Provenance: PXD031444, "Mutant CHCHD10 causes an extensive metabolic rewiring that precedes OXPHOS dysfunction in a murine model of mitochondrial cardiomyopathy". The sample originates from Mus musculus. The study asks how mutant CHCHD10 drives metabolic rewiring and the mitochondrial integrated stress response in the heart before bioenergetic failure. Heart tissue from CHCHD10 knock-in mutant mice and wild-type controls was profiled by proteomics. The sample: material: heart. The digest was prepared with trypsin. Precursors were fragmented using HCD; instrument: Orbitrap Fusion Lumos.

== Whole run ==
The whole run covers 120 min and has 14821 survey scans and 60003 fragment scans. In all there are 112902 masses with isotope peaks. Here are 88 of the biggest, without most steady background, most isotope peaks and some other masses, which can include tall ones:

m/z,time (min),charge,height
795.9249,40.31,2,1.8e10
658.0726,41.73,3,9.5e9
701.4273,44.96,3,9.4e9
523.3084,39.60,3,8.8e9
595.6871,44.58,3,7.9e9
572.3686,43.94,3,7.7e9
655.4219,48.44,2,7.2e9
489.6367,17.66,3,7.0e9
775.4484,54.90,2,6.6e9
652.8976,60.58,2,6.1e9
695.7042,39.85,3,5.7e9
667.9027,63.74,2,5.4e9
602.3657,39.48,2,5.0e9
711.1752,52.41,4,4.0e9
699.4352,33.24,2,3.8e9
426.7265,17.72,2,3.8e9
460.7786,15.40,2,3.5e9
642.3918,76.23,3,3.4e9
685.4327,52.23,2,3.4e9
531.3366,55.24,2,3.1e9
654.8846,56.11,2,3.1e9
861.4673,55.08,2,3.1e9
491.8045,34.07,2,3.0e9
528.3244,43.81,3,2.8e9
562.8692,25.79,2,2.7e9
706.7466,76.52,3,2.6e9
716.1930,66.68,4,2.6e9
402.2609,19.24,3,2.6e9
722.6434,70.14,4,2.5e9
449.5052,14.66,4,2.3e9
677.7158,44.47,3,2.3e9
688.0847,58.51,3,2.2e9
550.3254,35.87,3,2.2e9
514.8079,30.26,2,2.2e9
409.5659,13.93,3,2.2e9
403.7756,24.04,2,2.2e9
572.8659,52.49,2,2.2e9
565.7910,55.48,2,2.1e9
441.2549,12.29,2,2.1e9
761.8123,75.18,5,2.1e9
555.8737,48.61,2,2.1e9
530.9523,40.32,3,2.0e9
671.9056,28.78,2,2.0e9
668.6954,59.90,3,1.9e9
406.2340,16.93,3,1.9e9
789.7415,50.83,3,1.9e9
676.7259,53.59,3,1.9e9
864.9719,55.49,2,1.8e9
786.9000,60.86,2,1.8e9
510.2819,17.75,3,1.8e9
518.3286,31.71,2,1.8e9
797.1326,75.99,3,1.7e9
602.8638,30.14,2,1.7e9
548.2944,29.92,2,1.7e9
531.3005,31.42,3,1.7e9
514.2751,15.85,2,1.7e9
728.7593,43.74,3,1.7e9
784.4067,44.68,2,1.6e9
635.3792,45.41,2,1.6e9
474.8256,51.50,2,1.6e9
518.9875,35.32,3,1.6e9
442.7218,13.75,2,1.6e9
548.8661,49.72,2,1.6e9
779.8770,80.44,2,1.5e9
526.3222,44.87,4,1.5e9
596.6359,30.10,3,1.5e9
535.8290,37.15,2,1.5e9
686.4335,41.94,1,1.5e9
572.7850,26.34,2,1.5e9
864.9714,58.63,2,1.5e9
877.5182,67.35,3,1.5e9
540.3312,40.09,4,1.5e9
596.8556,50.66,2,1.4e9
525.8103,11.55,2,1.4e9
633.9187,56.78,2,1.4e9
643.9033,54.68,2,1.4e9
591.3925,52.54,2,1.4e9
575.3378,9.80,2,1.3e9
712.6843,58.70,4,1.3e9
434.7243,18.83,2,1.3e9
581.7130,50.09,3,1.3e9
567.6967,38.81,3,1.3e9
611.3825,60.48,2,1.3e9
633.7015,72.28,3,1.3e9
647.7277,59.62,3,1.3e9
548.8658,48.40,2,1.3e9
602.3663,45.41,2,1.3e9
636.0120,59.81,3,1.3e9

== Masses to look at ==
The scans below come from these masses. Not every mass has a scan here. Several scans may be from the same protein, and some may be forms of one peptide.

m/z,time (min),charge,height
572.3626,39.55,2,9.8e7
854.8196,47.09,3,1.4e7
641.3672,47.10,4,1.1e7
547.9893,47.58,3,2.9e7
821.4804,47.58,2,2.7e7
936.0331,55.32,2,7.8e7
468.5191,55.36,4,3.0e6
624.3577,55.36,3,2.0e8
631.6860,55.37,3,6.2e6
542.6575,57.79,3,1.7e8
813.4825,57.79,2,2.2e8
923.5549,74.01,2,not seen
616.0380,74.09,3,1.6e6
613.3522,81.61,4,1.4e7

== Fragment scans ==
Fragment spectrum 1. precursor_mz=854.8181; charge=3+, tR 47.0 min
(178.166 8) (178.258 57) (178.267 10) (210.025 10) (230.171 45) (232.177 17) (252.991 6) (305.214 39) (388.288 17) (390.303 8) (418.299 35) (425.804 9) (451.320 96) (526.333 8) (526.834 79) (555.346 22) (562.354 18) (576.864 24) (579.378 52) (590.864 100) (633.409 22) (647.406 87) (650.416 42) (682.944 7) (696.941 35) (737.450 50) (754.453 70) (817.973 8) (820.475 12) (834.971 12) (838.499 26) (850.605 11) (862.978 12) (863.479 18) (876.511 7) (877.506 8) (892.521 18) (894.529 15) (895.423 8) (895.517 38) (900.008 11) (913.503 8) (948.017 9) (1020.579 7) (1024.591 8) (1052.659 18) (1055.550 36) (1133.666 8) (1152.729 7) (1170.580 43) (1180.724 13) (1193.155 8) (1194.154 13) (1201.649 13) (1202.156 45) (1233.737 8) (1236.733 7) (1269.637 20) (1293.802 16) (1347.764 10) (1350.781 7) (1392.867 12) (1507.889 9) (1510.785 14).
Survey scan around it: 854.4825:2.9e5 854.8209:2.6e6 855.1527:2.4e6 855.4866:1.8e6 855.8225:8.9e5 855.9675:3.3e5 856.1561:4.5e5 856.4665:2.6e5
Fragment matches: [(451.320, "y1"), (579.378, "y2"), (650.416, "y3"), (737.450, "y4"), (838.499, "y5"), (895.517, "y6"), (1055.550, "y7"), (1170.580, "y8"), (1269.637, "y9"), (1510.785, "y12"), (418.299, "b1"), (850.605, "b2"), (425.804, "b2(2+)"), (1052.659, "b4"), (526.834, "b4(2+)"), (555.346, "b5(2+)"), (1180.724, "b6"), (590.864, "b6(2+)"), (1293.802, "b7"), (647.406, "b7(2+)"), (1392.867, "b8"), (696.941, "b8(2+)"), (1507.889, "b9"), (754.453, "b9(2+)"), (862.978, "b11(2+)"), (913.503, "b12(2+)"), (562.354, "y2-NH3"), (877.506, "y6-H2O"), (948.017, "b13-H2O(2+)"), (390.303, "a1"), (1152.729, "a6"), (305.214, "whole tag"), (863.479, "b11(2+) iso1")]
Likeliest peptide: (+304.21)-LK(+304.21)SDGALVDC(+57.02)GTSAQK(+304.21) - near certain

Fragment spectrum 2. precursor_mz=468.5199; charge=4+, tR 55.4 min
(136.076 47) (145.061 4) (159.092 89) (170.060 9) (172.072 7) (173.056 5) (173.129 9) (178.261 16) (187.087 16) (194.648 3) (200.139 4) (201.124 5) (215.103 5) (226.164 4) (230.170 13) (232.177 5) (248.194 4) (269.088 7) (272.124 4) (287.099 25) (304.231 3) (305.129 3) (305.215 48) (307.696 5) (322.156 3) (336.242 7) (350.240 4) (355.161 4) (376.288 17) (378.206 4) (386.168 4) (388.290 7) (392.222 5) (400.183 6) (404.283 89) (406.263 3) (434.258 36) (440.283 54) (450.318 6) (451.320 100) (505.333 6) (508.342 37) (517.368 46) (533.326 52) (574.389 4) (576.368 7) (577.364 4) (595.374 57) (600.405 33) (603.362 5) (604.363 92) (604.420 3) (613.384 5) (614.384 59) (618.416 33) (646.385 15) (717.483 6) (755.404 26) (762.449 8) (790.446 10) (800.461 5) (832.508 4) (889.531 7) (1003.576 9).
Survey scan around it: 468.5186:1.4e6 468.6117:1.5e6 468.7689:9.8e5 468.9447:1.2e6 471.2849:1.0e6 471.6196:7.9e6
Fragment matches: [(451.320, "y1"), (226.164, "y1(2+)"), (508.342, "y2"), (595.374, "y3"), (755.404, "y4"), (378.206, "y4(2+)"), (404.283, "b1"), (517.368, "b2"), (618.416, "b3"), (717.483, "b4"), (832.508, "b5"), (889.531, "b6"), (1003.576, "b7"), (577.364, "y3-H2O"), (600.405, "b3-H2O"), (376.288, "a1"), (272.124, "internal VDG"), (287.099, "internal DGN"), (386.168, "internal VDGN"), (400.183, "internal DGNI"), (305.215, "whole tag")]
Likeliest peptide: (+304.21)-VITVDGNIC(+57.02)SGK(+304.21) - near certain

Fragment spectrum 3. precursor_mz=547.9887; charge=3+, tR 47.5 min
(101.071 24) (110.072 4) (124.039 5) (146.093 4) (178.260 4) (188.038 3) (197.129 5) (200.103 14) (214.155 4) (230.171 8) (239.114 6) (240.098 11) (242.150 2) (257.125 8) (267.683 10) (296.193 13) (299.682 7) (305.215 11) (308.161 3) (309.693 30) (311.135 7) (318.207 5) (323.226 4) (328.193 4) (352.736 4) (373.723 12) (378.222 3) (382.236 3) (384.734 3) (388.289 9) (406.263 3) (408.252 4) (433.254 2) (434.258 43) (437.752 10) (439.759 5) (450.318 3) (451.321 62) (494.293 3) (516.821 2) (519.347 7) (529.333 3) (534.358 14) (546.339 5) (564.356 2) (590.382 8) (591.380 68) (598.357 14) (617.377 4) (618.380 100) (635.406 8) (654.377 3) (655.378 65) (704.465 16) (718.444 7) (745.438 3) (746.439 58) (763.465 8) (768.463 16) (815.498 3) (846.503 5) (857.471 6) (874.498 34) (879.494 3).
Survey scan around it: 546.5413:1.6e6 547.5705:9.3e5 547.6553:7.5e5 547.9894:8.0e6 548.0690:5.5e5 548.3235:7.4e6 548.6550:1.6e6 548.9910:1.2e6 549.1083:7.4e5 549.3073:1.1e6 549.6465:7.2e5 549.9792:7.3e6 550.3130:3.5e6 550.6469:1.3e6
Fragment matches: [(451.321, "y1"), (598.357, "y2"), (299.682, "y2(2+)"), (655.378, "y3"), (328.193, "y3(2+)"), (768.463, "y4"), (384.734, "y4(2+)"), (434.258, "b1"), (618.380, "b3"), (746.439, "b4"), (874.498, "b5"), (534.358, "y2-CH4SO"), (267.683, "y2-CH4SO(2+)"), (591.380, "y3-CH4SO"), (296.193, "y3-CH4SO(2+)"), (704.465, "y4-CH4SO"), (352.736, "y4-CH4SO(2+)"), (879.494, "y5-NH3"), (529.333, "b2-H2O"), (857.471, "b5-NH3"), (406.263, "a1"), (519.347, "a2"), (590.382, "a3"), (718.444, "a4"), (846.503, "a5"), (200.103, "internal AQ"), (214.155, "internal QL-CO"), (242.150, "internal QL"), (257.125, "internal QQ"), (101.071, "imm(Q)"), (305.215, "whole tag")]
Likeliest peptide: (+304.21)-EIAQQLGM(+15.99)K(+304.21) - near certain

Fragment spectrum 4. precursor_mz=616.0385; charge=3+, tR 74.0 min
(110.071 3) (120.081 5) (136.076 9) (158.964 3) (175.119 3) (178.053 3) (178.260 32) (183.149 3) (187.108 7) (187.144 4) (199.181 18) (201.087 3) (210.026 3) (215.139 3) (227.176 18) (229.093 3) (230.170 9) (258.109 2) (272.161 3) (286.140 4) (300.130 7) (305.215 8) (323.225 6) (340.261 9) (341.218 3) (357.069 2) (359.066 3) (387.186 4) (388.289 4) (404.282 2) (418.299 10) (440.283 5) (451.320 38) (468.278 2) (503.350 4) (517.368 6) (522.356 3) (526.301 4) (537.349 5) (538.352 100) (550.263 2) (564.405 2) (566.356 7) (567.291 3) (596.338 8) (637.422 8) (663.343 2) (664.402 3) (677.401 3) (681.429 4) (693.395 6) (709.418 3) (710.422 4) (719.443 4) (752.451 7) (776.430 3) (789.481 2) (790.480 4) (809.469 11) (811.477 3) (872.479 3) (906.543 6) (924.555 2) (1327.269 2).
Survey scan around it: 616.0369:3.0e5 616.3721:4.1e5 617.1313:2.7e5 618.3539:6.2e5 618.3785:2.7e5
Fragment matches: [(451.320, "y1"), (538.352, "y2"), (637.422, "y3"), (752.451, "y4"), (809.469, "y5"), (227.176, "b2"), (340.261, "b3"), (681.429, "b6"), (924.555, "b9"), (664.402, "b6-NH3"), (906.543, "b9-H2O"), (199.181, "a2"), (187.108, "internal VS"), (187.144, "internal TL-CO"), (215.139, "internal TL"), (229.093, "internal NN"), (272.161, "internal TLG"), (286.140, "internal LGD"), (300.130, "internal NNA"), (341.218, "internal LIN"), (387.186, "internal TLGD"), (305.215, "whole tag")]
Likeliest peptide: LLLINNAATLGDVSK(+304.21) - near certain

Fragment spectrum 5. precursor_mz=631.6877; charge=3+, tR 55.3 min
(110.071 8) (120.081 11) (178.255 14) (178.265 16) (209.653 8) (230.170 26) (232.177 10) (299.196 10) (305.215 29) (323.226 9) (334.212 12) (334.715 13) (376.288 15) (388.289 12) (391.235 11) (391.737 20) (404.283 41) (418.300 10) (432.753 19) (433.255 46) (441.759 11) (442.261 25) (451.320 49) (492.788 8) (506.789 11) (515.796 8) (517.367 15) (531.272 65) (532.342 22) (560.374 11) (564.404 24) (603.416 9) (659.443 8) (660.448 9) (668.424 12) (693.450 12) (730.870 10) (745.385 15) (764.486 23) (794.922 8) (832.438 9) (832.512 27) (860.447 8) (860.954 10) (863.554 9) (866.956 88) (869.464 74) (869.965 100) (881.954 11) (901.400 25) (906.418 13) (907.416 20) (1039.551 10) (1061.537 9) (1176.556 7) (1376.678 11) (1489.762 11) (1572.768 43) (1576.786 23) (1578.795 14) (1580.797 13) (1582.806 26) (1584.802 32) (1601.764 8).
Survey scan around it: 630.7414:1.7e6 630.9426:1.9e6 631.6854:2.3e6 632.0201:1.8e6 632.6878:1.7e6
Fragment matches: no assignments
Likeliest peptide: no peptide assigned

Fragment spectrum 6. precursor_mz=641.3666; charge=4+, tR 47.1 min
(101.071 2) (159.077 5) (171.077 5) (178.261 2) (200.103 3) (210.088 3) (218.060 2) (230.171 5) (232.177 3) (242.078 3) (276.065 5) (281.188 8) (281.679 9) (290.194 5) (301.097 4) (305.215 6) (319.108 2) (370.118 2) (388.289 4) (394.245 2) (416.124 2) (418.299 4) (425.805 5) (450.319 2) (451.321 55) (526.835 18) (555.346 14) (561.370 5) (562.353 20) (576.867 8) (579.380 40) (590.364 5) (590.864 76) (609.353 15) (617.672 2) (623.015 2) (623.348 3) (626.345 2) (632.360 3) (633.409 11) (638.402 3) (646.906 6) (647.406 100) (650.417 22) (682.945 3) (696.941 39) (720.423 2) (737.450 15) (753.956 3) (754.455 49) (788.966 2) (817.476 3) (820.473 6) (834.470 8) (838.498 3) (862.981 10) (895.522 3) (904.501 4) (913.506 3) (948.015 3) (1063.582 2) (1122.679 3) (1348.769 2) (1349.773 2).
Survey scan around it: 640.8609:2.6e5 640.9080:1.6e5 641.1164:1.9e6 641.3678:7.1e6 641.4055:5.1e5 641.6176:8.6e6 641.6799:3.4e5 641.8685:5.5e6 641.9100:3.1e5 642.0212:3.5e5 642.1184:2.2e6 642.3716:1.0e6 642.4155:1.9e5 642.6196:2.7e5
Same neutral mass as scan 1, at another charge and at about the same time. Shared peaks include scan 1's b11(2+), b12(2+), y1, y2, y3, y4, y5 and y6.
Fragment matches: [(451.321, "y1"), (579.380, "y2"), (290.194, "y2(2+)"), (650.417, "y3"), (737.450, "y4"), (838.498, "y5"), (895.522, "y6"), (418.299, "b1"), (425.805, "b2(2+)"), (526.835, "b4(2+)"), (555.346, "b5(2+)"), (590.864, "b6(2+)"), (647.406, "b7(2+)"), (696.941, "b8(2+)"), (754.455, "b9(2+)"), (834.470, "b10(2+)"), (862.981, "b11(2+)"), (913.506, "b12(2+)"), (561.370, "y2-H2O"), (562.353, "y2-NH3"), (281.679, "y2-NH3(2+)"), (720.423, "y4-NH3"), (638.402, "b7-H2O(2+)"), (904.501, "b12-H2O(2+)"), (948.015, "b13-H2O(2+)"), (159.077, "internal GT"), (200.103, "internal AQ"), (218.060, "internal C(+57.02)G"), (276.065, "internal DC(+57.02)"), (301.097, "internal C(+57.02)GT-H2O"), (319.108, "internal C(+57.02)GT"), (101.071, "imm(Q)"), (305.215, "whole tag")]
Likeliest peptide: (+304.21)-LK(+304.21)SDGALVDC(+57.02)GTSAQK(+304.21) - near certain

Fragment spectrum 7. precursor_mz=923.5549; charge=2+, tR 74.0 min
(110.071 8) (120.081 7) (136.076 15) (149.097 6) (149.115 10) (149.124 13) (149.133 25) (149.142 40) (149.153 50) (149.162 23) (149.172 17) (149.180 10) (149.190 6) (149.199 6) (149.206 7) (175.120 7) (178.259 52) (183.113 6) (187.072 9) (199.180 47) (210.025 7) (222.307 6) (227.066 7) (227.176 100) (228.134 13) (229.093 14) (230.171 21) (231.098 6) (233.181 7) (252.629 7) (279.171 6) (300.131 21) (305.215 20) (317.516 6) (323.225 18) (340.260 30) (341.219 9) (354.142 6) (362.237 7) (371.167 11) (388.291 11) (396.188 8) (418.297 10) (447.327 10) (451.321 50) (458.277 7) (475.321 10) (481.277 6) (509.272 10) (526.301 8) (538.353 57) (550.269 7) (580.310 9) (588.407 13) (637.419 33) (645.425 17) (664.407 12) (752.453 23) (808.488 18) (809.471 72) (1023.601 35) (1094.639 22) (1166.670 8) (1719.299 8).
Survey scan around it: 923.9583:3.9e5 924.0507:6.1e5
Same neutral mass as scan 4, in a different charge state and at about the same time. Shared peaks include scan 4's b2, b3, y1, y2, y3 and y5.
Fragment matches: [(451.321, "y1"), (538.353, "y2"), (637.419, "y3"), (809.471, "y5"), (1023.601, "y7"), (227.176, "b2"), (340.260, "b3"), (664.407, "b6-NH3"), (199.180, "a2"), (228.134, "internal IN"), (229.093, "internal NN"), (300.131, "internal NNA"), (341.219, "internal LIN"), (371.167, "internal NNAA"), (305.215, "whole tag")]
Likeliest peptide: LLLINNAATLGDVSK(+304.21) - near certain

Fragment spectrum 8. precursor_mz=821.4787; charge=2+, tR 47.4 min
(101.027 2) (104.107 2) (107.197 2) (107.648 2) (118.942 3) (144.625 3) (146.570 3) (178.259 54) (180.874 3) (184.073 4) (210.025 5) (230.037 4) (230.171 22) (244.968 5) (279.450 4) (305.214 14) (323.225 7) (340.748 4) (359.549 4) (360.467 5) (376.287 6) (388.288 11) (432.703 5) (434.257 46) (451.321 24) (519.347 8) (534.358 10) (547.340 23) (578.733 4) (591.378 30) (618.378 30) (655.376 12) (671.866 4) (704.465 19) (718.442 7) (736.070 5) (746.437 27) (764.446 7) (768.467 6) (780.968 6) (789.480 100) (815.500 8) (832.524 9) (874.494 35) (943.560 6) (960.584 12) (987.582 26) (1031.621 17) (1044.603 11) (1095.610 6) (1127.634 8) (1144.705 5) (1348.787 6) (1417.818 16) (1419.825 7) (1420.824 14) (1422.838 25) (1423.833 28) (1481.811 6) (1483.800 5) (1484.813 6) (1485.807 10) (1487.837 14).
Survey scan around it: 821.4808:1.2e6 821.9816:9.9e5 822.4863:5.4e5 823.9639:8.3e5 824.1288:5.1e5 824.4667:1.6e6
The same neutral mass as scan 3, in a different charge state and at about the same time. Shared peaks include that scan's b1, b3, b4, b5, y1, y3 and y4.
Fragment matches: [(451.321, "y1"), (655.376, "y3"), (768.467, "y4"), (1095.610, "y7"), (434.257, "b1"), (547.340, "b2"), (618.378, "b3"), (746.437, "b4"), (874.494, "b5"), (987.582, "b6"), (1044.603, "b7"), (534.358, "y2-CH4SO"), (591.378, "y3-CH4SO"), (704.465, "y4-CH4SO"), (832.524, "y5-CH4SO"), (960.584, "y6-CH4SO"), (1031.621, "y7-CH4SO"), (1144.705, "y8-CH4SO"), (1127.634, "b8-CH4SO"), (519.347, "a2"), (718.442, "a4"), (789.480, "p-CH4SO(2+)"), (305.214, "whole tag")]
Likeliest peptide: (+304.21)-EIAQQLGM(+15.99)K(+304.21) - near certain

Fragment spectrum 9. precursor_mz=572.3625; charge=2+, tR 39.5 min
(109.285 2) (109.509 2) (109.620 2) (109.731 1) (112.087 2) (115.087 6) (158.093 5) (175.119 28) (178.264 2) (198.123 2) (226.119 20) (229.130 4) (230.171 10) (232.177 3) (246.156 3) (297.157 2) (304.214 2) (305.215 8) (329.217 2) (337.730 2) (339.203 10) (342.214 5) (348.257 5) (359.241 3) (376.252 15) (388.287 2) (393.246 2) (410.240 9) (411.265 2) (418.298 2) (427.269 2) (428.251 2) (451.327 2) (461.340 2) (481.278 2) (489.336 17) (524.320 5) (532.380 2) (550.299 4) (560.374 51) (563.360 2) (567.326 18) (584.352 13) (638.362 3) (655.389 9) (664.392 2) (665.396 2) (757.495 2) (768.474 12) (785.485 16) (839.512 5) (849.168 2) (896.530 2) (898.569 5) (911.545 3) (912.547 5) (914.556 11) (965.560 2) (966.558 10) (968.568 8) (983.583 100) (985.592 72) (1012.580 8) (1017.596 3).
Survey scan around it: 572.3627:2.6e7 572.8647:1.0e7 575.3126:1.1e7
Fragment matches: [(175.119, "y1"), (246.156, "y2"), (359.241, "y3"), (584.352, "y5"), (655.389, "y6"), (768.474, "y7"), (376.252, "b1"), (489.336, "b2"), (560.374, "b3"), (785.485, "b5"), (898.569, "b6"), (158.093, "y1-NH3"), (229.130, "y2-NH3"), (342.214, "y3-NH3"), (567.326, "y5-NH3"), (638.362, "y6-NH3"), (348.257, "a1"), (461.340, "a2"), (532.380, "a3"), (757.495, "a5"), (563.360, "p-H2O(2+)"), (297.157, "internal APQ"), (339.203, "internal PQL"), (410.240, "internal LAPQ"), (112.087, "imm(R-NH3)"), (305.215, "whole tag")]
Likeliest peptide: (+304.21)-ALAPQLAR - near certain

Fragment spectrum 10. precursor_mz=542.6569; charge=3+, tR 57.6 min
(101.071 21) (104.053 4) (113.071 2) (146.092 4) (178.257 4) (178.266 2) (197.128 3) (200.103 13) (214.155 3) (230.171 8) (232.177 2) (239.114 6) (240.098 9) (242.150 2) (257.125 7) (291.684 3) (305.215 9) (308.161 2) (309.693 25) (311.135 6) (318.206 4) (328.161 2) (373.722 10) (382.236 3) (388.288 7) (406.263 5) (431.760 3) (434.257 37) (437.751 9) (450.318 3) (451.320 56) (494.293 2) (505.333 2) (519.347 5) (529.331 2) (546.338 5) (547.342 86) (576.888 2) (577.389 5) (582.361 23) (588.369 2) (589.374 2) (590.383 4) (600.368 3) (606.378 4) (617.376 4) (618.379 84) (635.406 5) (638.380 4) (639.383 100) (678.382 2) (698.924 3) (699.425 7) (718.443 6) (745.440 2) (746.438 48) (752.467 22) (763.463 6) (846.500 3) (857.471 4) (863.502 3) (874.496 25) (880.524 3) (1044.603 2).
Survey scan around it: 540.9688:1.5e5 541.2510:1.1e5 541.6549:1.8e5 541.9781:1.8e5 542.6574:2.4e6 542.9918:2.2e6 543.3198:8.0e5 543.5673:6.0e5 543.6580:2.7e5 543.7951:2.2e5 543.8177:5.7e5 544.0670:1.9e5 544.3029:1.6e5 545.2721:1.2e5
Against scan 8, the neutral mass is about 15.99 Da lighter. Recurring here: scan 8's b1, b2, b3, b4, b5, b7 and y1. Shifted by that mass: scan 8's y3 to 639.383, y4 to 752.467.
Fragment matches: [(451.320, "y1"), (582.361, "y2"), (291.684, "y2(2+)"), (639.383, "y3"), (752.467, "y4"), (880.524, "y5"), (434.257, "b1"), (547.342, "b2"), (618.379, "b3"), (746.438, "b4"), (874.496, "b5"), (1044.603, "b7"), (863.502, "y5-NH3"), (529.331, "b2-H2O"), (600.368, "b3-H2O"), (857.471, "b5-NH3"), (406.263, "a1"), (519.347, "a2"), (590.383, "a3"), (718.443, "a4"), (846.500, "a5"), (200.103, "internal AQ"), (214.155, "internal QL-CO"), (242.150, "internal QL"), (257.125, "internal QQ"), (328.161, "internal AQQ"), (101.071, "imm(Q)"), (104.053, "imm(M)"), (305.215, "whole tag")]
Likeliest peptide: (+304.21)-EIAQQLGMK(+304.21) - near certain

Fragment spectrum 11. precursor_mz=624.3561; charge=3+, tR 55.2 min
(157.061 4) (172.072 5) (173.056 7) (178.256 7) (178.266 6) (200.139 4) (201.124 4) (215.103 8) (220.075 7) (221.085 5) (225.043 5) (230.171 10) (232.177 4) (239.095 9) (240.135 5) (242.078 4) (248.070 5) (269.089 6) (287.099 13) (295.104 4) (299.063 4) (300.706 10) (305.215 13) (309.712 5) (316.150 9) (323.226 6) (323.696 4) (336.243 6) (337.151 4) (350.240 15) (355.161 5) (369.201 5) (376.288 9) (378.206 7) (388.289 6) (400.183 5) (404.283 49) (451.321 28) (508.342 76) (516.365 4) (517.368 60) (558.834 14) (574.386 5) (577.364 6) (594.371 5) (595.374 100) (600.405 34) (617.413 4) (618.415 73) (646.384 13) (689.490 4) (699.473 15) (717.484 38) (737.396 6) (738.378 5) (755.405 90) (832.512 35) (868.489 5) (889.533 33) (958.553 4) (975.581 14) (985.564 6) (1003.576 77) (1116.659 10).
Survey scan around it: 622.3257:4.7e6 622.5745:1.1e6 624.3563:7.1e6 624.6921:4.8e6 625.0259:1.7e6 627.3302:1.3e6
Same neutral mass as scan 2, at another charge and at about the same time. Recurring here: that scan's b5, b6, b7, y1, y2, y3, y4 and y4(2+).
Fragment matches: [(451.321, "y1"), (508.342, "y2"), (595.374, "y3"), (755.405, "y4"), (378.206, "y4(2+)"), (868.489, "y5"), (404.283, "b1"), (517.368, "b2"), (618.415, "b3"), (717.484, "b4"), (832.512, "b5"), (889.533, "b6"), (1003.576, "b7"), (1116.659, "b8"), (577.364, "y3-H2O"), (737.396, "y4-H2O"), (738.378, "y4-NH3"), (369.201, "y4-H2O(2+)"), (600.405, "b3-H2O"), (699.473, "b4-H2O"), (985.564, "b7-H2O"), (376.288, "a1"), (689.490, "a4"), (975.581, "a7"), (172.072, "internal GN"), (173.056, "internal DG"), (201.124, "internal TV"), (215.103, "internal VD"), (220.075, "internal C(+57.02)S-CO"), (248.070, "internal C(+57.02)S"), (287.099, "internal DGN"), (316.150, "internal TVD"), (400.183, "internal DGNI"), (305.215, "whole tag")]
Likeliest peptide: (+304.21)-VITVDGNIC(+57.02)SGK(+304.21) - near certain

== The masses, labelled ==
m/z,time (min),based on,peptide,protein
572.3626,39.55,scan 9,(+304.21)-ALAPQLAR,Spr
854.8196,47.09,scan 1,(+304.21)-LK(+304.21)SDGALVDC(+57.02)GTSAQK(+304.21),Spr
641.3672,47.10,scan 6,(+304.21)-LK(+304.21)SDGALVDC(+57.02)GTSAQK(+304.21),Spr
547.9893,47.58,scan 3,(+304.21)-EIAQQLGM(+15.99)K(+304.21),Ndufa10
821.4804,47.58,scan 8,(+304.21)-EIAQQLGM(+15.99)K(+304.21),Ndufa10
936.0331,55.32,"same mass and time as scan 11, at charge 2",(+304.21)-VITVDGNIC(+57.02)SGK(+304.21),Ndufa10
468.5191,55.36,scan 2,(+304.21)-VITVDGNIC(+57.02)SGK(+304.21),Ndufa10
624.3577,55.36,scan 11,(+304.21)-VITVDGNIC(+57.02)SGK(+304.21),Ndufa10
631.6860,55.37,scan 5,unlabelled,-
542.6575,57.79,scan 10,(+304.21)-EIAQQLGMK(+304.21),Ndufa10
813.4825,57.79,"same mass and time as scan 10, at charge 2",(+304.21)-EIAQQLGMK(+304.21),Ndufa10
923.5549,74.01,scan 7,LLLINNAATLGDVSK(+304.21),Spr
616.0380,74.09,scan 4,LLLINNAATLGDVSK(+304.21),Spr
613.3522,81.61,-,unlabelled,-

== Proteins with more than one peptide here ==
- Scans 1, 4, 6, 7 and 9: 3 peptides of Sepiapterin reductase (Spr, Q64105). These scans cover residues 23-30, 96-110 and 226-241 of its 261 residues.
- Scans 2, 3, 8, 10 and 11: 2 peptides of NADH dehydrogenase [ubiquinone] 1 alpha subcomplex subunit 10, mitochondrial (Ndufa10, Q99LC3). These scans cover residues 59-70 and 76-84 of its 355 residues.